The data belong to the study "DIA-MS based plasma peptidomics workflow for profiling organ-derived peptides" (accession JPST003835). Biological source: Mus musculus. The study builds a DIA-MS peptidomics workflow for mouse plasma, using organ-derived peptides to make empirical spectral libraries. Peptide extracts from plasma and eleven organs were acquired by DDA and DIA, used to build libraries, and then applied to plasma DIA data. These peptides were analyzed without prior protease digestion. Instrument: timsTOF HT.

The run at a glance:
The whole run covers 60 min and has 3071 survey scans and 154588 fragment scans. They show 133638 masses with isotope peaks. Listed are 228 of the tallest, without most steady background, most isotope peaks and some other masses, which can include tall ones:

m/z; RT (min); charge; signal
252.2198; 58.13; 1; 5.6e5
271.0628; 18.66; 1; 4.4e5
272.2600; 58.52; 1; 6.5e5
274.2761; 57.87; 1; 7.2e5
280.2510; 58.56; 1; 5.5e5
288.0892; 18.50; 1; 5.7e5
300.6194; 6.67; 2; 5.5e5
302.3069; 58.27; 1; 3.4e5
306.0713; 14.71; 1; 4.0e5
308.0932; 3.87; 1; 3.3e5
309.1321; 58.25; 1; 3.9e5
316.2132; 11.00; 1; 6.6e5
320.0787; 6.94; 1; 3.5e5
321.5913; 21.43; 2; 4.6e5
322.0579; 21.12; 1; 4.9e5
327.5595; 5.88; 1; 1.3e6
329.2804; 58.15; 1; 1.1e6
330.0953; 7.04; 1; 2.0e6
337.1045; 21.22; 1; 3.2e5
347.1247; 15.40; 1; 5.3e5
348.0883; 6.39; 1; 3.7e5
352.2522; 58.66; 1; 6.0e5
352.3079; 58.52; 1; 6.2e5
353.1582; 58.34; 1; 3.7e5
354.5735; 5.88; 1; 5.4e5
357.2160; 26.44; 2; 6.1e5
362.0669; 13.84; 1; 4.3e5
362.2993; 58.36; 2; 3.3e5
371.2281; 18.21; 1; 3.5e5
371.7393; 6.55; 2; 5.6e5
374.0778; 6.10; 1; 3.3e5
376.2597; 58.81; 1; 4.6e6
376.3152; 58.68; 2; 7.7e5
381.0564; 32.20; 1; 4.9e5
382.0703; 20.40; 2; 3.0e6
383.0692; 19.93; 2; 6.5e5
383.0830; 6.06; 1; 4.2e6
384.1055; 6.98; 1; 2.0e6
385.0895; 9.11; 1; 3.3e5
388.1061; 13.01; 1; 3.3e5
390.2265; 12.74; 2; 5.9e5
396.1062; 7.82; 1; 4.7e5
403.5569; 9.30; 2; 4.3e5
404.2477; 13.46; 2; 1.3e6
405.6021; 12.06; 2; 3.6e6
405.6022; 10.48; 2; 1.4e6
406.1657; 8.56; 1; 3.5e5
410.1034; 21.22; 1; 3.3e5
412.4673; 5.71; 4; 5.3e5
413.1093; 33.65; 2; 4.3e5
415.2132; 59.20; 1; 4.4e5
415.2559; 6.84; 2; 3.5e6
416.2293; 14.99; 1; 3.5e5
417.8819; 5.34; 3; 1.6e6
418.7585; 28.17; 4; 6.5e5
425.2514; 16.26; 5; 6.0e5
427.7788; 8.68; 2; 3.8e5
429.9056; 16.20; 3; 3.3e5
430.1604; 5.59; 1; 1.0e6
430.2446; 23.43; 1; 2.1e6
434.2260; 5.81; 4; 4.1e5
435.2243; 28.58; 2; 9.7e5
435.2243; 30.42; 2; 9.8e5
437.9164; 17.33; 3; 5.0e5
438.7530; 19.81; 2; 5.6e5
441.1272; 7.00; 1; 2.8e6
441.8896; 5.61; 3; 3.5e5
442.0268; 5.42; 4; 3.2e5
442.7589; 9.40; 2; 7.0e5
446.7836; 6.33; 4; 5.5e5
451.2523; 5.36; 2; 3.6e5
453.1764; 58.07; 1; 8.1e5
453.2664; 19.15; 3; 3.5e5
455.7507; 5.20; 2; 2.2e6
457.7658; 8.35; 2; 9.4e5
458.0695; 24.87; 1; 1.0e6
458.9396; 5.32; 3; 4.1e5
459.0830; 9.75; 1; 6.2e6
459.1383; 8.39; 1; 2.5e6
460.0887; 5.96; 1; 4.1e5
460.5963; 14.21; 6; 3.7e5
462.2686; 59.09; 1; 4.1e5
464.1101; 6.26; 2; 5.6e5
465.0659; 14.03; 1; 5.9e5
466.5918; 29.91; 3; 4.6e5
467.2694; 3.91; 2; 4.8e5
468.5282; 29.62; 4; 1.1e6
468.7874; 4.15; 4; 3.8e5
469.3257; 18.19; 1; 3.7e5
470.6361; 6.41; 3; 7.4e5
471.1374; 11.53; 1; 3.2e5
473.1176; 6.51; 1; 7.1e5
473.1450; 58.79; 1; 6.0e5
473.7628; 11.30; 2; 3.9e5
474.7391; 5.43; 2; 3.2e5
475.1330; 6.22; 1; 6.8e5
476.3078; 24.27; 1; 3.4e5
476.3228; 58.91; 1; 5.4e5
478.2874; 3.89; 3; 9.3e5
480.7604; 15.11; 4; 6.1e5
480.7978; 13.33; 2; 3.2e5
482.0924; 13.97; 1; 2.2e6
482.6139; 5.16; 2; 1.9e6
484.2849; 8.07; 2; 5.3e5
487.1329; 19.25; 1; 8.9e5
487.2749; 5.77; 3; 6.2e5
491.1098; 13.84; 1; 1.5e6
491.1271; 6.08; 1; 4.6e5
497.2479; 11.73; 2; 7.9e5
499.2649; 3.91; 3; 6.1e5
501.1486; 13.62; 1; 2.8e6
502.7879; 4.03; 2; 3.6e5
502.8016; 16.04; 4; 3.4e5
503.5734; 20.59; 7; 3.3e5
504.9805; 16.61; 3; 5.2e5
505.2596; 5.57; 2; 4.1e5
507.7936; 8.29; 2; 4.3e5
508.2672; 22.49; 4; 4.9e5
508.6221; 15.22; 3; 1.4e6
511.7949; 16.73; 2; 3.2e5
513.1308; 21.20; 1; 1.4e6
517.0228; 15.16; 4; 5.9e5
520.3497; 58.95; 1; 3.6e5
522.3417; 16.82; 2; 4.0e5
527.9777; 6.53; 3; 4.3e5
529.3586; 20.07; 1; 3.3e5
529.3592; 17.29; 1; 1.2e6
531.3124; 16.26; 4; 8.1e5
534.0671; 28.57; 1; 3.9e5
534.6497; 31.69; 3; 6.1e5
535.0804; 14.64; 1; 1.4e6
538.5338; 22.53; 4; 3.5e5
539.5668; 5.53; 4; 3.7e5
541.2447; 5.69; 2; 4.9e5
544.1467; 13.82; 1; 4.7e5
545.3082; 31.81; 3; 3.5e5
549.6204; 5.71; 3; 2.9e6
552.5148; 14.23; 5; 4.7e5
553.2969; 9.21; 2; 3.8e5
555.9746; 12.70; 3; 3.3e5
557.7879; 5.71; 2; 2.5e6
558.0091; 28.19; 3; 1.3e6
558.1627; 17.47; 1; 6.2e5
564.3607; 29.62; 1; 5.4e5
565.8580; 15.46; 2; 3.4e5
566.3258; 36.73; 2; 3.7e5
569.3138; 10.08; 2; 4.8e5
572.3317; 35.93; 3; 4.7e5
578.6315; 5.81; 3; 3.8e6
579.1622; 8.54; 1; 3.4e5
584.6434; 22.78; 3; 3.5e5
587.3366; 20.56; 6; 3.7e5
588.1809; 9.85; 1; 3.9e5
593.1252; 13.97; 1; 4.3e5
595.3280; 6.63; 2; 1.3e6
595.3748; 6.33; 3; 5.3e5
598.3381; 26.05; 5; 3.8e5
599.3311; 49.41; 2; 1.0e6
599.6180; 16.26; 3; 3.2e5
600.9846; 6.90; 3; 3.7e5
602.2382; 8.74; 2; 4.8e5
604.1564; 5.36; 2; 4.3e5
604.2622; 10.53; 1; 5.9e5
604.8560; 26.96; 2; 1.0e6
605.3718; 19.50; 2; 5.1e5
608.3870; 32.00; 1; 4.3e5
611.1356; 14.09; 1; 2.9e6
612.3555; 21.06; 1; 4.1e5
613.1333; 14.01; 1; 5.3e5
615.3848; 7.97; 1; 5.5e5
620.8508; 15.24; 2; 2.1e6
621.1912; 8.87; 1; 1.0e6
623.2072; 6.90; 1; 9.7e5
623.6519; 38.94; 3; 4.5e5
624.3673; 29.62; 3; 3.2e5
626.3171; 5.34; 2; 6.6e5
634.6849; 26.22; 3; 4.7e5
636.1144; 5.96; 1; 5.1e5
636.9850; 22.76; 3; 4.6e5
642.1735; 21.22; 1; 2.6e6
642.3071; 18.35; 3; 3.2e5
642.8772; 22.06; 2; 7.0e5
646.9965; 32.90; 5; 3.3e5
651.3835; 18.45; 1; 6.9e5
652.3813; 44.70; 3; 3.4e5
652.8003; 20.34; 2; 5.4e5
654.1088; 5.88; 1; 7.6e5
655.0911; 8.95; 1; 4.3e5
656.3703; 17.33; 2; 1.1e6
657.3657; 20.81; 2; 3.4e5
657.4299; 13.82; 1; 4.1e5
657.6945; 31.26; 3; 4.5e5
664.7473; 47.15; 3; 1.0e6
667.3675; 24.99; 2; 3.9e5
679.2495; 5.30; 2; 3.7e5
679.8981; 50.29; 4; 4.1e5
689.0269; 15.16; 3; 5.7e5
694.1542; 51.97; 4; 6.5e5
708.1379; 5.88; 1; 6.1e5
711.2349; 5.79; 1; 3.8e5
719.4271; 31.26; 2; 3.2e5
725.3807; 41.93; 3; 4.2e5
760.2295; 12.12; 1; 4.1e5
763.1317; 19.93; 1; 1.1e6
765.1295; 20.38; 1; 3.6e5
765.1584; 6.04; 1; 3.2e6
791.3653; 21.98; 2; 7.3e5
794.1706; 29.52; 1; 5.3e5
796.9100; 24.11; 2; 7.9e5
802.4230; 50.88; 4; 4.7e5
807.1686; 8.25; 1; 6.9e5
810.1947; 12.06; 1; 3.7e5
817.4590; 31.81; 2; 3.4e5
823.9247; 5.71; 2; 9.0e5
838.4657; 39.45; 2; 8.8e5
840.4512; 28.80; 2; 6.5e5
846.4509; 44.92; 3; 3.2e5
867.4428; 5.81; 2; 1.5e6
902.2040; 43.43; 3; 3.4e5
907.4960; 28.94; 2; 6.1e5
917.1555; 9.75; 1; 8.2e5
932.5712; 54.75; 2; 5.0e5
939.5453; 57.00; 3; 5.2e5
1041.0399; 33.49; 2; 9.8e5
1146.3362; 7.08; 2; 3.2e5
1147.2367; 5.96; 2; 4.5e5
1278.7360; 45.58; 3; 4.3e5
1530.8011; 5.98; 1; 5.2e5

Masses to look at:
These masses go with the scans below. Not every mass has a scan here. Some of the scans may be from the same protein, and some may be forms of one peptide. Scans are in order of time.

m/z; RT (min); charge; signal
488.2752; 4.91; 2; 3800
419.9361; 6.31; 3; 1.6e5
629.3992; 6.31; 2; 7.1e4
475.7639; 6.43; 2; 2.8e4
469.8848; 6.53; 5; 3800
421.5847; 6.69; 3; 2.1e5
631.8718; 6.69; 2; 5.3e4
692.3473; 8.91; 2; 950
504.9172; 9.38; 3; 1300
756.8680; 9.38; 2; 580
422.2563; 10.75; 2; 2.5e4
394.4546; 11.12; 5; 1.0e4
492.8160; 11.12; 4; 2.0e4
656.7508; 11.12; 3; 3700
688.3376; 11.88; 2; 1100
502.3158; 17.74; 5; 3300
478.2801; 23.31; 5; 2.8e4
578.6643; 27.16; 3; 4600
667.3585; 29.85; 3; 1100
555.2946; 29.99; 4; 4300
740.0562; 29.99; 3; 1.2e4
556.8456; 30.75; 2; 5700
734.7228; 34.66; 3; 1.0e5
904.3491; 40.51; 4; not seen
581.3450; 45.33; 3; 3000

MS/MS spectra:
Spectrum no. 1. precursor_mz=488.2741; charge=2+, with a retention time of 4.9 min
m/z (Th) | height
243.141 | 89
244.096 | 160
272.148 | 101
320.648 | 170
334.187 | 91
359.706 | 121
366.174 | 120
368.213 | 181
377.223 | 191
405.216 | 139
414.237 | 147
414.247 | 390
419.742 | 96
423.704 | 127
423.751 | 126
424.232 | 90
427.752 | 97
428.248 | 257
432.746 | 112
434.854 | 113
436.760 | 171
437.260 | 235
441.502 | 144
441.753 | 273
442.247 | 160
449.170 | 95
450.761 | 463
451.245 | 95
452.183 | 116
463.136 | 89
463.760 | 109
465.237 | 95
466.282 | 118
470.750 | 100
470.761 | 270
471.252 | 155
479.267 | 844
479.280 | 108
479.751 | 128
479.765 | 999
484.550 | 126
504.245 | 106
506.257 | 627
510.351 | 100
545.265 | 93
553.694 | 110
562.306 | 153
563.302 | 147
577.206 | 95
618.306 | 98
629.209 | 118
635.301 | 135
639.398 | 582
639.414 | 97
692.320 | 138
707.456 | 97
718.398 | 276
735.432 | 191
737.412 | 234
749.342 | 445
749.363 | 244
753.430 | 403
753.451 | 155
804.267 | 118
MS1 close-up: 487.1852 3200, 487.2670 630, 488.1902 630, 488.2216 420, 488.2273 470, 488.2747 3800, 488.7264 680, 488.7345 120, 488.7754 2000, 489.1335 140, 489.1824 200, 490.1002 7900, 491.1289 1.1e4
Proposed sequence: EKRPKNFG
Confidence in the match: 0.99
From: Large ribosomal subunit protein eL8 (Rpl7a, P12970)
Ion assignments: 479.765 = prec-NH3++ | 479.267 = prec-H2O++ | 639.398 = b5 | 450.761 = b7++ | 753.430 = b6 | 414.247 = b3 | 718.398 = y6 | 441.753 = b7-H2O++ | 377.223 = b6++ | 735.432 = b6-H2O | 368.213 = b6-H2O++ | 442.247 = b7-NH3++ | 562.306 = y5 | 423.751 = y7++ | 359.706 = y6++ | 510.351 = internal KRPK | 465.237 = y4 | 545.265 = y5-NH3

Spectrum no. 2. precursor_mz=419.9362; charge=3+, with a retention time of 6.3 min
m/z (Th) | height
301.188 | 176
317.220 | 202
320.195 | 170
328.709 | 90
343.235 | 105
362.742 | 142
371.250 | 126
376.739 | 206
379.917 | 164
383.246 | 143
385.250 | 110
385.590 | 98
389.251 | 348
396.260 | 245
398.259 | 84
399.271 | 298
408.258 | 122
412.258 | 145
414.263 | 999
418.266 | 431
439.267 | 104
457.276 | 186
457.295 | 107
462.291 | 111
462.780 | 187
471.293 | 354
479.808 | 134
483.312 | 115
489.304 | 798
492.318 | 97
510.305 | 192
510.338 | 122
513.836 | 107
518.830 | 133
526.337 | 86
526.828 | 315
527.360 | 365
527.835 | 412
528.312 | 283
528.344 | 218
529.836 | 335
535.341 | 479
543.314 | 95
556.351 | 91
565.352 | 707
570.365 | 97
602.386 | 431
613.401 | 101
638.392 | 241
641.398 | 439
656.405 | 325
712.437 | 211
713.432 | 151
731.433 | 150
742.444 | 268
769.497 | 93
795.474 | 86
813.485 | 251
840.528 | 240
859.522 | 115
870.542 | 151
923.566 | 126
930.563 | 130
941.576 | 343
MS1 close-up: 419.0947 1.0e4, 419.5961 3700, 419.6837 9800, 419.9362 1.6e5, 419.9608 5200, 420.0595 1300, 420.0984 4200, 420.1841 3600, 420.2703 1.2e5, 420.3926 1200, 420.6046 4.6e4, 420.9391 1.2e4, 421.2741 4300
Proposed sequence: KAKAKELATKLG
Confidence in the match: 0.99
From: Large ribosomal subunit protein eL8 (Rpl7a, P12970)
Ion assignments: 414.263 = prec-NH3+++ | 489.304 = y5 | 565.352 = y11++ | 535.341 = b10++ | 602.386 = y6 | 418.266 = y4 | 527.360 = b5 | 471.293 = b9++ | 941.576 = b9 | 529.836 = y10++ | 656.405 = b6 | 526.828 = b10-NH3++ | 399.271 = b4 | 638.392 = b6-H2O | 840.528 = b8 | 376.739 = b7-NH3++ | 317.220 = y3 | 462.780 = b9-NH3++ | 457.276 = y9-NH3++ | 301.188 = internal ATK | 320.195 = b6-NH3++ | 713.432 = y7-H2O | 731.433 = y7 | 412.258 = b8-NH3++ | 930.563 = y9 | 923.566 = b9-H2O | 510.338 = b5-NH3 | 859.522 = y8 | 462.291 = b9-H2O++ | 385.250 = b7++ | 343.235 = internal TKL | 769.497 = b7 | 556.351 = y11-H2O++ | 328.709 = b6++ | 526.337 = b10-H2O++

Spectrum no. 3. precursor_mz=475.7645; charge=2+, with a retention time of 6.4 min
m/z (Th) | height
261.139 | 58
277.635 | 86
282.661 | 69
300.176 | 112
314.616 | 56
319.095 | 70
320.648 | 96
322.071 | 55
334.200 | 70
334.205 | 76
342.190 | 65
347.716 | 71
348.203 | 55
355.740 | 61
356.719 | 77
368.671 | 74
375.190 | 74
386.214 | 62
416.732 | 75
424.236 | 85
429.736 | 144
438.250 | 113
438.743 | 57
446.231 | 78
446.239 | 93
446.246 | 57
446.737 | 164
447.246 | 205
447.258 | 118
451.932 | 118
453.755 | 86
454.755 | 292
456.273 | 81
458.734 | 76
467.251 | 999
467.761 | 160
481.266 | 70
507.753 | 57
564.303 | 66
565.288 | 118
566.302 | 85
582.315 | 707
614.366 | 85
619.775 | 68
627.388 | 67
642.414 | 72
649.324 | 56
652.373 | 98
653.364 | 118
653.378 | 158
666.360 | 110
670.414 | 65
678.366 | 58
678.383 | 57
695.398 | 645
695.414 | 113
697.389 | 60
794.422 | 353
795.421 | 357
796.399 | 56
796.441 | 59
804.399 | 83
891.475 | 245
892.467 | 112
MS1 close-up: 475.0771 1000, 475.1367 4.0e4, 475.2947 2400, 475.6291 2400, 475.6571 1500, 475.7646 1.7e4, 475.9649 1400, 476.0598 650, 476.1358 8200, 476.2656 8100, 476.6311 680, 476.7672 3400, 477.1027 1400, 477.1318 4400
Proposed sequence: RQGRTLYG
Confidence in the match: 0.99
From: Histone H4 (H4c1, P62806)
Ion assignments: 467.251 = prec-NH3++ | 582.315 = b5-NH3 | 695.398 = b6-NH3 | 795.421 = y7 isotope | 794.422 = y7 | 429.736 = b7-NH3++ | 438.250 = b7++ | 300.176 = b5++ | 666.360 = y6 | 356.719 = b6++ | 347.716 = b6-H2O++ | 481.266 = b4-NH3 | 342.190 = b3 | 649.324 = y6-NH3 | 348.203 = b6-NH3++

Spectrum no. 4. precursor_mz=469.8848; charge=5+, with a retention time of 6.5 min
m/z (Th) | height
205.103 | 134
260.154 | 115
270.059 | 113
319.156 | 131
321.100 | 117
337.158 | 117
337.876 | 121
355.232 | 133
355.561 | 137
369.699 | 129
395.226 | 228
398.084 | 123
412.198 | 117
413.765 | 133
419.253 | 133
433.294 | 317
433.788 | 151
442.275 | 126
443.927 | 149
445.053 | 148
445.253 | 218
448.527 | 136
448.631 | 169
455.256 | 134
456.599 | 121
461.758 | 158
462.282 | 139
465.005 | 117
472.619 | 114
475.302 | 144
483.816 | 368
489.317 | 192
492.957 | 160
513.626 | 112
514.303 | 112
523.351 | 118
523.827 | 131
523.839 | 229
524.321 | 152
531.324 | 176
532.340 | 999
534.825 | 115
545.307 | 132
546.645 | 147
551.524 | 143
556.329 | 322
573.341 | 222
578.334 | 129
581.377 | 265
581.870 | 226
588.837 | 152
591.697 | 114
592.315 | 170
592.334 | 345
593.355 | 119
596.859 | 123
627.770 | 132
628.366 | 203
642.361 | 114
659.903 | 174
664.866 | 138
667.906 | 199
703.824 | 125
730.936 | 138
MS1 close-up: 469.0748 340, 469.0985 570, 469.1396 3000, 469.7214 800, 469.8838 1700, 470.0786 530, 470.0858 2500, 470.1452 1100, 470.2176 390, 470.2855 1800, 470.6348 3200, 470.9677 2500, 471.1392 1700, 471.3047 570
Proposed sequence: ARAEKKAAGKGDVPTKRPPVLR
Confidence in the match: 0.90
From: Large ribosomal subunit protein eL8 (Rpl7a, P12970)
Ion assignments: 532.340 = y9++ | 483.816 = y8++ | 592.334 = b12++ | 556.329 = b5 | 433.294 = y7++ | 581.377 = y5 | 395.226 = b12+++ | 581.870 = y10++ | 667.906 = y12++ | 475.302 = y8-NH3++ | 355.232 = y9+++ | 523.827 = y9-NH3++ | 337.876 = b10+++ | 534.825 = b11++

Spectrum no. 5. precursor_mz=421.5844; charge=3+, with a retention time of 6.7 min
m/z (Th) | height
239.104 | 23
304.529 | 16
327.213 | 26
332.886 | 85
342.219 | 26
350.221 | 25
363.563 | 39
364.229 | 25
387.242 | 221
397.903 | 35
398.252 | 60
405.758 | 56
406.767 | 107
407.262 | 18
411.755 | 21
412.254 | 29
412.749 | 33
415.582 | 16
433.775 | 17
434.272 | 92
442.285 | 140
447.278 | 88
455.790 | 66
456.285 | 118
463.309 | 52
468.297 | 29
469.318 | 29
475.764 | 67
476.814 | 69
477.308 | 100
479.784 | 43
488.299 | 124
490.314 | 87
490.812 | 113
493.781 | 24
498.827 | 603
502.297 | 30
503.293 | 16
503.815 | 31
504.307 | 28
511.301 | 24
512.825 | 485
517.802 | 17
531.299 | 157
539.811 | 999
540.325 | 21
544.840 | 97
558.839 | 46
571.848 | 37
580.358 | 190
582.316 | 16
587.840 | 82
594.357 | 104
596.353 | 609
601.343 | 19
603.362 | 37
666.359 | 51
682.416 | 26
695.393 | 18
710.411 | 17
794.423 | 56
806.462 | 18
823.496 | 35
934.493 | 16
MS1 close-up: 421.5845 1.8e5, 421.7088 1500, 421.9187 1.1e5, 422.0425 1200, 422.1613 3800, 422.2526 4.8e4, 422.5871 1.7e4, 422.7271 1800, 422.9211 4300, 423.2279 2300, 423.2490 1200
Against scan 3, the neutral mass is about 312.22 Da heavier. Shared peaks include that scan's y6 and y7. Shifted by that mass, divided by the ion's charge: scan 3's b5++ to 456.285 (b8++ here), b6++ to 512.825 (b9++ here), b7++ to 594.357 (b10++ here).
Proposed sequence: ALKRQGRTLYG
Confidence in the match: 0.99
From: Histone H4 (H4c1, P62806)
Ion assignments: 539.811 = y9++ | 596.353 = y10++ | 512.825 = b9++ | 580.358 = b5-NH3 | 531.299 = y9-NH3++ | 456.285 = b8++ | 594.357 = b10++ | 447.278 = b8-H2O++ | 587.840 = y10-NH3++ | 475.764 = y8++ | 405.758 = b7++ | 794.423 = y7 | 666.359 = y6 | 397.903 = y10+++ | 503.815 = b9-H2O++ | 504.307 = b9-NH3++ | 239.104 = y2 | 415.582 = prec-H2O+++

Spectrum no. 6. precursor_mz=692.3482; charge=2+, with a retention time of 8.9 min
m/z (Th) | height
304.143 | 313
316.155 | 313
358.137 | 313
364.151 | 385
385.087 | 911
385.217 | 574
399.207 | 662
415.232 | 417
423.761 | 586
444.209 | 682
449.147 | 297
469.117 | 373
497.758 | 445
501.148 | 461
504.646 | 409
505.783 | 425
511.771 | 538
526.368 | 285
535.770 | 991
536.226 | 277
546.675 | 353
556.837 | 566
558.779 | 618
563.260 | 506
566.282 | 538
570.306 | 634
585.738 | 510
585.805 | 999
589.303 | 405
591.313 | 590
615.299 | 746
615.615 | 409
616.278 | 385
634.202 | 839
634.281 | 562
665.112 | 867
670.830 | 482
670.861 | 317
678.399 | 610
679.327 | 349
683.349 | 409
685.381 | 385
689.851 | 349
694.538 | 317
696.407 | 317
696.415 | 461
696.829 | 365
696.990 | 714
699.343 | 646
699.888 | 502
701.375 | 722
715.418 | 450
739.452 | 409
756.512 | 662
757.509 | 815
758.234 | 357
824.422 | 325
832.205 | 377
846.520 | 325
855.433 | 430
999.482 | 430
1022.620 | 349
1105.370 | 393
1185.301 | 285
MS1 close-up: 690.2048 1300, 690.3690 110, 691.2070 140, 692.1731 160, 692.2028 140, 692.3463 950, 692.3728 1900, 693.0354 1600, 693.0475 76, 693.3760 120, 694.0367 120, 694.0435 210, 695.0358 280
Proposed sequence: DVTQEQLGGAKTH
Confidence in the match: 0.85
Competing matches: none of these (0.15)
From: Propionyl-CoA carboxylase beta chain, mitochondrial (Pccb, Q99MN9)
Ion assignments: 444.209 = b4 | 570.306 = y6 | 385.217 = y3 | 999.482 = b10 | 683.349 = prec-H2O++ | 316.155 = b3

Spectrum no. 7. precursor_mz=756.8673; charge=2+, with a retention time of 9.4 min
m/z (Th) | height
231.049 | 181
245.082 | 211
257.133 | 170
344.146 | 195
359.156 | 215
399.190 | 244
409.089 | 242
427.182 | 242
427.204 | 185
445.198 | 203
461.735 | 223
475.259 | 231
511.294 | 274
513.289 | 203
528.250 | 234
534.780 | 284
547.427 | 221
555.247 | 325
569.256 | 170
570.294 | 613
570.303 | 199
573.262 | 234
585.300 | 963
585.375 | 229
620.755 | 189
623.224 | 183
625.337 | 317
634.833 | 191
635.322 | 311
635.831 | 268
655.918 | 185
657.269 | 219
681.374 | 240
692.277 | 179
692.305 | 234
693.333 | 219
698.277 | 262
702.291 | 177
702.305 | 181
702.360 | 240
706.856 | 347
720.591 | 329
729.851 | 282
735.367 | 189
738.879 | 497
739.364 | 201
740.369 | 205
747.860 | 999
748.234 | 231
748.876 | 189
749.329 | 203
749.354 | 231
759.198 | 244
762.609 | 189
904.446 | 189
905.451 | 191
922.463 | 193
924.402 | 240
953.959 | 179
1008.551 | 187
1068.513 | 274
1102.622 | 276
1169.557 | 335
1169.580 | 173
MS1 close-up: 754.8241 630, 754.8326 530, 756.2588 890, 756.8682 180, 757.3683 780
Proposed sequence: EDVTQEQLGGAKTH
Confidence in the match: 0.90
From: Propionyl-CoA carboxylase beta chain, mitochondrial (Pccb, Q99MN9)
Ion assignments: 747.860 = prec-H2O++ | 585.300 = y11++ | 555.247 = b5-H2O | 534.780 = y10++ | 427.182 = b4-H2O | 573.262 = b5 | 461.735 = y9-H2O++ | 359.156 = internal TQE | 245.082 = b2 | 445.198 = b4 | 570.303 = y6 | 344.146 = b3 | 922.463 = y9-H2O | 634.833 = y12++ | 702.291 = b6 | 1169.580 = y11

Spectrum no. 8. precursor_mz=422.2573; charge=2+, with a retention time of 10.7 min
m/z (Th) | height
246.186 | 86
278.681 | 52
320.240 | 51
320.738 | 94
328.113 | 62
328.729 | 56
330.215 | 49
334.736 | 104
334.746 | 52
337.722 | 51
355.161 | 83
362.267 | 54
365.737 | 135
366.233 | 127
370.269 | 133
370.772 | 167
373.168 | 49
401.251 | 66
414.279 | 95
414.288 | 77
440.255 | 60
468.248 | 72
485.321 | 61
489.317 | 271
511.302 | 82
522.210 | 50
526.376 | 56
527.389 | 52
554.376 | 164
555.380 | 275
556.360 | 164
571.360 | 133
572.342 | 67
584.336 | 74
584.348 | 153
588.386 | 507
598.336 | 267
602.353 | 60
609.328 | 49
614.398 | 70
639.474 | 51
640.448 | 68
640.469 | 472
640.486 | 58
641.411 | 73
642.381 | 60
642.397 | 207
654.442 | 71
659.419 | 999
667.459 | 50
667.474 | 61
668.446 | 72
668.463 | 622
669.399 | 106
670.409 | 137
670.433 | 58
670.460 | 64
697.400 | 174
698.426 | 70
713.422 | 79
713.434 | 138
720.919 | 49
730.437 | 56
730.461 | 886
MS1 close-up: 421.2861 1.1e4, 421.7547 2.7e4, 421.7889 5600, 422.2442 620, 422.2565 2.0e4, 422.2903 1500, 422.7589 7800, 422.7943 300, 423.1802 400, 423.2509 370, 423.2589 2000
Proposed sequence: (ac)-AAAVRSVK
Confidence in the match: 0.99
From: 3-hydroxyacyl-CoA dehydrogenase type-2 (Hsd17b10, O08756)
Ion assignments: 659.419 = y6 | 730.461 = y7 | 588.386 = y5 | 489.317 = y4 | 598.336 = b6 | 642.397 = y6-NH3 | 697.400 = b7 | 713.434 = y7-NH3 | 365.737 = y7++ | 571.360 = y5-NH3 | 246.186 = y2 | 511.302 = b5 | 641.411 = y6-H2O | 330.215 = y6++

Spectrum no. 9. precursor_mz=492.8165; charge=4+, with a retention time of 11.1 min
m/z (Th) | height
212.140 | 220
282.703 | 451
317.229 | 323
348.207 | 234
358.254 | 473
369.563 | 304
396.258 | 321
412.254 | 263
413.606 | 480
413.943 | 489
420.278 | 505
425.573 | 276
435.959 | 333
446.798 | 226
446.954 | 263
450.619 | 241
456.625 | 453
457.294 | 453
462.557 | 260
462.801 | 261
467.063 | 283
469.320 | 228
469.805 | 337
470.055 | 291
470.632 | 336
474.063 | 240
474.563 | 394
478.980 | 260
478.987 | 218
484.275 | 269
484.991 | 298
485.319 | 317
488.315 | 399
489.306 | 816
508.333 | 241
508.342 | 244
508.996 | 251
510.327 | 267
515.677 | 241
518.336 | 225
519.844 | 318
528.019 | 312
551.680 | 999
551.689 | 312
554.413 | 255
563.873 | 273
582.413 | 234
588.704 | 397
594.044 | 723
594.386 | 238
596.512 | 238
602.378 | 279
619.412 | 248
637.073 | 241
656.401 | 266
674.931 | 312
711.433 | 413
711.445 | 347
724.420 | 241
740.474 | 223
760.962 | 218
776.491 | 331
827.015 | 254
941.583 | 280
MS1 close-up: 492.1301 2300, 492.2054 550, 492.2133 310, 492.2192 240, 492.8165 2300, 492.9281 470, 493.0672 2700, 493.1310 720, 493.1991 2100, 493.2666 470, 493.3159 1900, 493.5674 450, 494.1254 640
Compared with scan 2, the neutral mass is about 710.45 Da heavier. Shared peaks include that scan's y5 and y6. Shifted by that mass, divided by the ion's charge: that scan's b7++ to 740.474 (b13++ here).
Proposed sequence: RIAKLEKAKAKELATKLG
Confidence in the match: 0.99
From: Large ribosomal subunit protein eL8 (Rpl7a, P12970)
Ion assignments: 489.306 = y5 | 594.044 = b16+++ | 420.278 = b7++ | 282.703 = b5-H2O++ | 488.315 = prec-H2O++++ | 711.445 = b6 | 519.844 = b9++ | 674.931 = b12-H2O++ | 602.378 = y6 | 554.413 = a5 | 619.412 = b11++ | 582.413 = b5 | 469.320 = b4 | 446.798 = b8-H2O++ | 740.474 = b13++

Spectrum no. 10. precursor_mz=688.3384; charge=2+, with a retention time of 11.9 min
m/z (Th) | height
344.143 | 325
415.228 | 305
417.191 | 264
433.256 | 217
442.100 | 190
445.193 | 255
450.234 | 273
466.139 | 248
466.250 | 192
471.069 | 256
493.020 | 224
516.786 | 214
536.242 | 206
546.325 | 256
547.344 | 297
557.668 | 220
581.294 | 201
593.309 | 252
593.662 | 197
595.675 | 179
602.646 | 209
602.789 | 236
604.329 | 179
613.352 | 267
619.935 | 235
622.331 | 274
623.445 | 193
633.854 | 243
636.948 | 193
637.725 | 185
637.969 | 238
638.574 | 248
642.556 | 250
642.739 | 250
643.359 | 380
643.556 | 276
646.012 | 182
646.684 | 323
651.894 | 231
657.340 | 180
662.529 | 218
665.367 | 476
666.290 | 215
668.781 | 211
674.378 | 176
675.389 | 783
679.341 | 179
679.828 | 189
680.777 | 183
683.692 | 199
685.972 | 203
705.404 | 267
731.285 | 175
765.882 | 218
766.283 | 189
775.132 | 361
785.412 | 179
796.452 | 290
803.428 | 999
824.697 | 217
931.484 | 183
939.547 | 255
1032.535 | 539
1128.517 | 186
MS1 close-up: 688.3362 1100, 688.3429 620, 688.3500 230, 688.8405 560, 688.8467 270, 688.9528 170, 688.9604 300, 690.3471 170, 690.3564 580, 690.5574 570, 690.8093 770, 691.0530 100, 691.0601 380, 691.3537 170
Compared with scan 7, this peptide measures about 137.06 Da lighter. Recurring here: that scan's b3 and b4. Shifted by that mass, divided by the ion's charge: that scan's y10++ to 466.250 (y9++ here), y11 to 1032.535 (y10 here).
Proposed sequence: EDVTQEQLGGAKT
Confidence in the match: 0.99
From: Propionyl-CoA carboxylase beta chain, mitochondrial (Pccb, Q99MN9)
Ion assignments: 803.428 = y8 | 1032.535 = y10 | 344.143 = b3 | 415.228 = y5-H2O | 546.325 = y6 | 445.193 = b4 | 466.250 = y9++ | 679.828 = prec-NH3++ | 1128.517 = b11 | 931.484 = y9 | 679.341 = prec-H2O++ | 785.412 = y8-H2O | 674.378 = y7

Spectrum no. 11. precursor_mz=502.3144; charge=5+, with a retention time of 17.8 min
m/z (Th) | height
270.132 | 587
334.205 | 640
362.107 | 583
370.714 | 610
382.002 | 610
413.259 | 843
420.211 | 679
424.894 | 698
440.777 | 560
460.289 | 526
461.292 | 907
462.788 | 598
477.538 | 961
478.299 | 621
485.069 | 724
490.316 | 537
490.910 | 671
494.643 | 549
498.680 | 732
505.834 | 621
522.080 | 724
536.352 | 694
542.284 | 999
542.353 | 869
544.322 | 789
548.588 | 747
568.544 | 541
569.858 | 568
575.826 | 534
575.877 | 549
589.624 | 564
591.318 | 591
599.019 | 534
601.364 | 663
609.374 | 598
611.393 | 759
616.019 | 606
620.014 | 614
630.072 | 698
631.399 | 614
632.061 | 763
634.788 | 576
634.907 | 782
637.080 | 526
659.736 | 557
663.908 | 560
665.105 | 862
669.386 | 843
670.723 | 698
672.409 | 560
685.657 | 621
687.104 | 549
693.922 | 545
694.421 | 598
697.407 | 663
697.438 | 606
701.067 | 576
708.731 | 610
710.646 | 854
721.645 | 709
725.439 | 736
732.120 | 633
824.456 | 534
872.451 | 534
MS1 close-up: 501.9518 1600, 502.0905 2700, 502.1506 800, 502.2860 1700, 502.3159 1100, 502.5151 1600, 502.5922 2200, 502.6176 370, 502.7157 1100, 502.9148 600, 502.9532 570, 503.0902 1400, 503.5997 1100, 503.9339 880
Proposed sequence: GPKSVARIAKLEKAKAKELATKLG
Confidence in the match: 0.60
Competing matches: none of these (0.40)
From: Large ribosomal subunit protein eL8 (Rpl7a, P12970), if the peptide is right
Ion assignments: 725.439 = b14++ | 490.910 = y23^5 | 697.438 = b20+++ | 694.421 = y13++ isotope | 440.777 = b9++ | 693.922 = y13++ | 460.289 = b13+++

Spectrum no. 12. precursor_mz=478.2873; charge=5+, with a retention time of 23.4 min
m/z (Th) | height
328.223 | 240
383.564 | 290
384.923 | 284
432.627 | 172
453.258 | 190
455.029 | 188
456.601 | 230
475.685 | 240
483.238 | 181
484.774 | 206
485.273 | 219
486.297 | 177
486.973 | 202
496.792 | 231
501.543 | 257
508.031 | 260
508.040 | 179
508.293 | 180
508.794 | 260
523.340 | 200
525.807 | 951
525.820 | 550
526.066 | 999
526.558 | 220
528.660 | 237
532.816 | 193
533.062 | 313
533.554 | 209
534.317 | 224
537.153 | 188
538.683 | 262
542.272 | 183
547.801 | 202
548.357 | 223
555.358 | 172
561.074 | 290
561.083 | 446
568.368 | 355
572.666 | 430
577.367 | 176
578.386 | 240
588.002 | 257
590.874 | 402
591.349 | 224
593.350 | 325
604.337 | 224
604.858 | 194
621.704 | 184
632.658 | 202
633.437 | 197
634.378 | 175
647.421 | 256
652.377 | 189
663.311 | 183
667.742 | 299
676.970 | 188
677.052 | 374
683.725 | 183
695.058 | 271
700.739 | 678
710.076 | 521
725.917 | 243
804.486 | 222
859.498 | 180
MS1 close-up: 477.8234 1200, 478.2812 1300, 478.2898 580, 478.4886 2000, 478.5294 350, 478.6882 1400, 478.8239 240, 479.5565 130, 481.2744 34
Proposed sequence: RRGGVKRISGLIYEETRGVLK
Confidence in the match: 0.90
From: Histone H4 (H4c1, P62806)
Ion assignments: 525.820 = b10-NH3++ | 710.076 = b19+++ | 590.874 = b11++ | 677.052 = b18+++ | 647.421 = b12++ | 604.337 = y10++ | 547.801 = y9++ | 652.377 = y11-NH3++ | 486.297 = b13+++ | 555.358 = y5-NH3

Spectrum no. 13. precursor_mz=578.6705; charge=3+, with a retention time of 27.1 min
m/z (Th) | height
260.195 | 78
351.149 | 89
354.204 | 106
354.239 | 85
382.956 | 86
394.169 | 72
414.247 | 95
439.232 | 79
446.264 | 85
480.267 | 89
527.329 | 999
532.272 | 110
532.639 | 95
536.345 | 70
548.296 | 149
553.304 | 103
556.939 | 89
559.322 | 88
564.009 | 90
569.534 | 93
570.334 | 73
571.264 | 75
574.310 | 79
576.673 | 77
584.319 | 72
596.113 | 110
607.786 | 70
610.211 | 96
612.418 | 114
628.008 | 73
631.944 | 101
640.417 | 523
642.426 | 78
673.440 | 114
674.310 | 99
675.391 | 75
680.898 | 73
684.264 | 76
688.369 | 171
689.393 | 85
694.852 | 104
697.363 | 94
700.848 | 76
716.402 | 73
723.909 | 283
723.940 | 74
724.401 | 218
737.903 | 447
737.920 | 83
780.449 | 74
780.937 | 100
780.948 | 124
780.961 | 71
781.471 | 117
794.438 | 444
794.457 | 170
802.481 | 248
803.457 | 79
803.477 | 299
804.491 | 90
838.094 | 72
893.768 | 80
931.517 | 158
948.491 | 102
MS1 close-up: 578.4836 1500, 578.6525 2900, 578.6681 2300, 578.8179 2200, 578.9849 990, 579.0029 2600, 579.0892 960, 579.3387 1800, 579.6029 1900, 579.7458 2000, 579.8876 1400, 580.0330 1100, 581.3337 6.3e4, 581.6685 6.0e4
Proposed sequence: RISGLIYEETRGVLK
Confidence in the match: 0.99
From: Histone H4 (H4c1, P62806)
Ion assignments: 527.329 = b5 | 640.417 = b6 | 737.903 = b13++ | 794.438 = b14++ | 803.477 = b7 | 723.909 = y13-H2O++ | 802.481 = y7 | 724.401 = y13-NH3++ | 688.369 = b12++ | 931.517 = y8 | 780.948 = y14-H2O++ isotope | 673.440 = y6 | 612.418 = a6 | 780.937 = y14-NH3++ | 414.247 = b4 | 689.393 = y12++ | 260.195 = y2 | 780.449 = y14-H2O++

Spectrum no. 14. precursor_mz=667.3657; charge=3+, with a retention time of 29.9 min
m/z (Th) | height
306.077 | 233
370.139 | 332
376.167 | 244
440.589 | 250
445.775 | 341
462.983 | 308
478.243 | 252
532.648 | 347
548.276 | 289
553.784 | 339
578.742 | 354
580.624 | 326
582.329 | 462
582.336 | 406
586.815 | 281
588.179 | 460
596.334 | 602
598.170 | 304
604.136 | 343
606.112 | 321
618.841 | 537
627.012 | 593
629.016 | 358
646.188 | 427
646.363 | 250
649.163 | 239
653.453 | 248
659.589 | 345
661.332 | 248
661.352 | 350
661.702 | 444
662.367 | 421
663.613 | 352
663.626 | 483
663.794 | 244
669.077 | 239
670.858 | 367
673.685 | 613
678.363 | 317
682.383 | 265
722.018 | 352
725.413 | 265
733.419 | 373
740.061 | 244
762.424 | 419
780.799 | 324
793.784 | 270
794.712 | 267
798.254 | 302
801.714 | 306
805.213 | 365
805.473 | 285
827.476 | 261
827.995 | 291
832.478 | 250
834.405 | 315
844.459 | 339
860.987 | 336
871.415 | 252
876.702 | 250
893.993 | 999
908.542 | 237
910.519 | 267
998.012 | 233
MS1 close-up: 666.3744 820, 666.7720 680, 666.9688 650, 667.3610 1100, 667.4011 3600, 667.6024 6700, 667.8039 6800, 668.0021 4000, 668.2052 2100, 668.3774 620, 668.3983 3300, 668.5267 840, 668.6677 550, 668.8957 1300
Proposed sequence: DVVYALKRQGRTLYGFGG
Confidence in the match: 0.70
Competing matches: none of these (0.30)
From: Histone H4 (H4c1, P62806), if the peptide is right
Ion assignments: 661.702 = prec-NH3+++ | 762.424 = y14++ | 661.352 = b6 | 860.987 = b15++ | 548.276 = b5 | 832.478 = b14++

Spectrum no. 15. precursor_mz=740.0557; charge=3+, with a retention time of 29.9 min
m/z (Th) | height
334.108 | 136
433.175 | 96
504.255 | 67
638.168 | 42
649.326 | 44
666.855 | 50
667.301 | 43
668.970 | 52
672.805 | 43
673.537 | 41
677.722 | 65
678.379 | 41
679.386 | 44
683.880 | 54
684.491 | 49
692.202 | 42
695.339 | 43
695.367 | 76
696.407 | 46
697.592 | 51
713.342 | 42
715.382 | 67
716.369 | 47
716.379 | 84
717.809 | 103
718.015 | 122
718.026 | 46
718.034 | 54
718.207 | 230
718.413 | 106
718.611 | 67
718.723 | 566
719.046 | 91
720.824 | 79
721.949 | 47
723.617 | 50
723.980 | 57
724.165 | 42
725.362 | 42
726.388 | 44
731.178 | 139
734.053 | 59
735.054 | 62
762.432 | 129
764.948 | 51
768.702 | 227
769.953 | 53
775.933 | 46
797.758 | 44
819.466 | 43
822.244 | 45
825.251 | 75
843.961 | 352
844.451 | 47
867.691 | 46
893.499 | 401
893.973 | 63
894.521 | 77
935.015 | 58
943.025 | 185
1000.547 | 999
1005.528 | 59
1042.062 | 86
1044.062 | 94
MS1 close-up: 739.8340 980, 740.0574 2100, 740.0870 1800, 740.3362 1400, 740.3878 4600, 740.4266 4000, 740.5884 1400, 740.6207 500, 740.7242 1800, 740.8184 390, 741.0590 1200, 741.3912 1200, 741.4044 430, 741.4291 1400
Proposed sequence: AM(ox)DVVYALKRQGRTLYGFGG
Confidence in the match: 0.90
From: Histone H4 (H4c1, P62806)
Ion assignments: 1000.547 = y18++ | 718.723 = prec-CH4SO+++ | 893.499 = y16++ | 843.961 = y15++ | 943.025 = y17++ | 334.108 = b3 | 762.432 = y14++ | 433.175 = b4 | 716.379 = y19+++ | 734.053 = prec-H2O+++

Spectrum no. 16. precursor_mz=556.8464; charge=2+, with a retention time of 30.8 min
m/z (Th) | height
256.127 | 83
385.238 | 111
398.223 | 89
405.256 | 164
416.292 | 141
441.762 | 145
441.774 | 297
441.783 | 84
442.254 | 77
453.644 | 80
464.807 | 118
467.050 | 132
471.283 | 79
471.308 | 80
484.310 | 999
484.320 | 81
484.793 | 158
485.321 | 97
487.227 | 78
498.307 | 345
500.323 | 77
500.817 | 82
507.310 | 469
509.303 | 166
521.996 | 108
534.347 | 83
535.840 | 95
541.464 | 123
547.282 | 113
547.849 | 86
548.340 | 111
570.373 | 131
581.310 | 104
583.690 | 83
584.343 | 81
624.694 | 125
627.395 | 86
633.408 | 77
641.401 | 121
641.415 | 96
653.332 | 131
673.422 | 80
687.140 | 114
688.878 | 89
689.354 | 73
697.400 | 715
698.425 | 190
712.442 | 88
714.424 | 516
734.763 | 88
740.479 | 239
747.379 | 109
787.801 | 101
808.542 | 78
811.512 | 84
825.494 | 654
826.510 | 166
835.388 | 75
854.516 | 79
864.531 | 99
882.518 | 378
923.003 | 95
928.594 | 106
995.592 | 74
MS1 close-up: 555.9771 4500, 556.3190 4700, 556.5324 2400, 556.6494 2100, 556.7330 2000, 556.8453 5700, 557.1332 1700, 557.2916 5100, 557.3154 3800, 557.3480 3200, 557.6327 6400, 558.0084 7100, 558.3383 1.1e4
Relative to scan 8, this peptide measures about 269.18 Da heavier. Recurring here: scan 8's b7. Moved by the same mass, divided by the ion's charge: that scan's y6 to 928.594 (y9 here), y6++ to 464.807 (y9++ here), y7++ to 500.323 (y10++ here).
Proposed sequence: (ac)-AAAVRSVKGLV
Confidence in the match: 0.99
From: 3-hydroxyacyl-CoA dehydrogenase type-2 (Hsd17b10, O08756)
Ion assignments: 697.400 = b7 | 825.494 = b8 | 882.518 = b9 | 498.307 = b10++ | 740.479 = y7-H2O | 441.762 = b9++ | 416.292 = y4 | 464.807 = y9++ | 548.340 = prec-NH3++ | 928.594 = y9 | 581.310 = b6-NH3 | 256.127 = b3 | 471.308 = internal RSVK | 500.323 = y10++ | 995.592 = b10

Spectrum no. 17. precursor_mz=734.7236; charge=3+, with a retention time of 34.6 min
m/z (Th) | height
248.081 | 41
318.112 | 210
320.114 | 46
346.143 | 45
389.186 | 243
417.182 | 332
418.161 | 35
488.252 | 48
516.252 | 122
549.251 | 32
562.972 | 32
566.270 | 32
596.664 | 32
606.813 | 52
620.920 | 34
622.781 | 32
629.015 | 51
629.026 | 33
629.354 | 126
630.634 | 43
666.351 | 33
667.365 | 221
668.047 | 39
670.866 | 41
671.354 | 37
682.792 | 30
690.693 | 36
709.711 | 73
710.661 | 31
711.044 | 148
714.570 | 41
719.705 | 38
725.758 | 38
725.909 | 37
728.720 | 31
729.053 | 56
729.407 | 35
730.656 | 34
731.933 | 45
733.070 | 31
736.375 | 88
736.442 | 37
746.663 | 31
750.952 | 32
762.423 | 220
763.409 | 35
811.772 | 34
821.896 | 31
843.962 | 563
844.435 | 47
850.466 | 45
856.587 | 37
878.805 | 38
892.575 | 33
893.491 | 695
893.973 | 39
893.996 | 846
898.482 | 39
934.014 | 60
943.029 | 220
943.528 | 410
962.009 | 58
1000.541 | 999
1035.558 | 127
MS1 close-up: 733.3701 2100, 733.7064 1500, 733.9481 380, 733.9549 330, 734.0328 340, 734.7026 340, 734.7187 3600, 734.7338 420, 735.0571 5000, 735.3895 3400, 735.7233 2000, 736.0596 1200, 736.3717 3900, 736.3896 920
Relative to scan 15, the neutral mass is about 16.00 Da lighter. The peaks in common include scan 15's y14++, y15++, y16++, y17++ and y18++. Shifted by that mass, divided by the ion's charge: that scan's b3 to 318.112, b4 to 417.182, y19+++ to 711.044.
Proposed sequence: AMDVVYALKRQGRTLYGFGG
Confidence in the match: 0.90
From: Histone H4 (H4c1, P62806)
Ion assignments: 1000.541 = y18++ | 893.996 = y16++ isotope | 893.491 = y16++ | 843.962 = y15++ | 943.528 = y17++ isotope | 417.182 = b4 | 389.186 = a4 | 667.365 = y18+++ | 943.029 = y17++ | 762.423 = y14++ | 318.112 = b3 | 711.044 = y19+++ | 1035.558 = b18++ | 629.354 = b11-H2O++ | 516.252 = b5 | 934.014 = y17-H2O++ | 962.009 = b17++ | 729.053 = prec-NH3+++ | 488.252 = a5 | 346.143 = internal MDV | 629.026 = y17+++ | 728.720 = prec-H2O+++

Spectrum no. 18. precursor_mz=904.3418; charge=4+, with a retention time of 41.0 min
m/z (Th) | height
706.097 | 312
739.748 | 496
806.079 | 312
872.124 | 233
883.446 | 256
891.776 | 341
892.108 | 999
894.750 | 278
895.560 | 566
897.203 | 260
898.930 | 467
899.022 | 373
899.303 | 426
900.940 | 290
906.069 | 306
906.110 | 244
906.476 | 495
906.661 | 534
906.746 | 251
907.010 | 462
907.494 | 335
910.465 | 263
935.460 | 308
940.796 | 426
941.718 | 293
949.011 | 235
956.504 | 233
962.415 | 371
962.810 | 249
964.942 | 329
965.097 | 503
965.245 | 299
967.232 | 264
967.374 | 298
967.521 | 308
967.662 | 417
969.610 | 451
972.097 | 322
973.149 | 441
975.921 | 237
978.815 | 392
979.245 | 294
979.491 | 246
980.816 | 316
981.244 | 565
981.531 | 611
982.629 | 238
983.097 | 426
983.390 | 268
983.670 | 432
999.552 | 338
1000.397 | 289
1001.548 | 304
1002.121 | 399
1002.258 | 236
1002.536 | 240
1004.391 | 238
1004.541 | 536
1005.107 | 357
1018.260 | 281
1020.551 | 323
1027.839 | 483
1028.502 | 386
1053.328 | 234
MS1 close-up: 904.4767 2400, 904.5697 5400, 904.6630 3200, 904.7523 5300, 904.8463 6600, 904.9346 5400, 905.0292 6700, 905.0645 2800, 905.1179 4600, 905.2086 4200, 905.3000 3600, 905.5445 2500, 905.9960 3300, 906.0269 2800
Proposed sequence: no confident match

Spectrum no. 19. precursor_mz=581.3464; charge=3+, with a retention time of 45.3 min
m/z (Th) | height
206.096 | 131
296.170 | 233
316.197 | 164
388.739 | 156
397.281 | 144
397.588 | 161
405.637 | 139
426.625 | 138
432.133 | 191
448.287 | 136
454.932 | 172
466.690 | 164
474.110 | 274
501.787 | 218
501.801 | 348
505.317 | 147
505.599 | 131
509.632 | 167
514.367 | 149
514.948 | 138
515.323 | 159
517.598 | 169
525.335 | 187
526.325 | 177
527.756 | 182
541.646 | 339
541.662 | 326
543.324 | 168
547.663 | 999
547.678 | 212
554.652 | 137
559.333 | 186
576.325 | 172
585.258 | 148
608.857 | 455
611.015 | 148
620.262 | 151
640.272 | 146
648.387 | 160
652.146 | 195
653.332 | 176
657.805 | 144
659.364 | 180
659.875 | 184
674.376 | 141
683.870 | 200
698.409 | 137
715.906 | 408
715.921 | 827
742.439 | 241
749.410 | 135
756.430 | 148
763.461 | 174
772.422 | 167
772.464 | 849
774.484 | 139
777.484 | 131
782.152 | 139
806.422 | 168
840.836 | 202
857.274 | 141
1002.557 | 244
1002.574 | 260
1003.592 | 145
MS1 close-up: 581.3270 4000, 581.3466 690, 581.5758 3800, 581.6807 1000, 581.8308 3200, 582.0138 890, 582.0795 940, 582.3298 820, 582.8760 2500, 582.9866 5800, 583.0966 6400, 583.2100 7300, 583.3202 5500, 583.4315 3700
Proposed sequence: TPLLTTLPEKVRNFL
Confidence in the match: 0.90
From: 3-hydroxyacyl-CoA dehydrogenase type-2 (Hsd17b10, O08756)
Ion assignments: 547.663 = y14+++ | 772.464 = y13++ | 715.921 = y12++ | 608.857 = y10++ | 1002.574 = y8 | 501.787 = y8++ | 526.325 = b5 | 763.461 = y13-H2O++ | 648.387 = y5 | 388.739 = y6++

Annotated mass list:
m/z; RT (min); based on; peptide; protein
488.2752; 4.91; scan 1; EKRPKNFG; Rpl7a
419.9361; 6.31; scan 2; KAKAKELATKLG; Rpl7a
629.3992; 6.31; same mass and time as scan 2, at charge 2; KAKAKELATKLG; Rpl7a
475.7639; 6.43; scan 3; RQGRTLYG; H4c1
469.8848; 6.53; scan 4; ARAEKKAAGKGDVPTKRPPVLR; Rpl7a
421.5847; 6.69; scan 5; ALKRQGRTLYG; H4c1
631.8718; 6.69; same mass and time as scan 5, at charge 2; ALKRQGRTLYG; H4c1
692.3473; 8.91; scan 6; DVTQEQLGGAKTH; Pccb
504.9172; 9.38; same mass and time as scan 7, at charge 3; EDVTQEQLGGAKTH; Pccb
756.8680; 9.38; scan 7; EDVTQEQLGGAKTH; Pccb
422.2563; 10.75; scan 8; (ac)-AAAVRSVK; Hsd17b10
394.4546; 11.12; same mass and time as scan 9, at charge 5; RIAKLEKAKAKELATKLG; Rpl7a
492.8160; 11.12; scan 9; RIAKLEKAKAKELATKLG; Rpl7a
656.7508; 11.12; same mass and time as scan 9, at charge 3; RIAKLEKAKAKELATKLG; Rpl7a
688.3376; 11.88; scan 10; EDVTQEQLGGAKT; Pccb
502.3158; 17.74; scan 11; GPKSVARIAKLEKAKAKELATKLG (uncertain); Rpl7a, if the peptide is right
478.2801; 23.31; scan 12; RRGGVKRISGLIYEETRGVLK; H4c1
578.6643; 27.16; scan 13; RISGLIYEETRGVLK; H4c1
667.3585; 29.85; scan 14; DVVYALKRQGRTLYGFGG (uncertain); H4c1, if the peptide is right
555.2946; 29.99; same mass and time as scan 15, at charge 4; AM(ox)DVVYALKRQGRTLYGFGG; H4c1
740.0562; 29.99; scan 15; AM(ox)DVVYALKRQGRTLYGFGG; H4c1
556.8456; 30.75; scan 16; (ac)-AAAVRSVKGLV; Hsd17b10
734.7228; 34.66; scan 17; AMDVVYALKRQGRTLYGFGG; H4c1
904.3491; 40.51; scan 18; unknown; -
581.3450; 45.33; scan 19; TPLLTTLPEKVRNFL; Hsd17b10

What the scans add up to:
- Scans 1, 2, 4 and 9: 4 peptides of Large ribosomal subunit protein eL8 (Rpl7a, P12970). These scans cover residues 33-40, 116-137 and 249-266 of its 266 residues. Scan 11 may belong here too.
- Scans 3, 5, 12, 13, 15 and 17: 5 peptides of Histone H4 (H4c1, P62806). These scans cover residues 40-60 and 84-103 of its 103 residues. Scan 14 may belong here too.
- Scans 6, 7 and 10: 3 peptides of Propionyl-CoA carboxylase beta chain, mitochondrial (Pccb, Q99MN9). These scans cover residues 239-252 of its 541 residues.
- Scans 8, 16 and 19: 3 peptides of 3-hydroxyacyl-CoA dehydrogenase type-2 (Hsd17b10, O08756). These scans cover residues 2-12 and 203-217 of its 261 residues.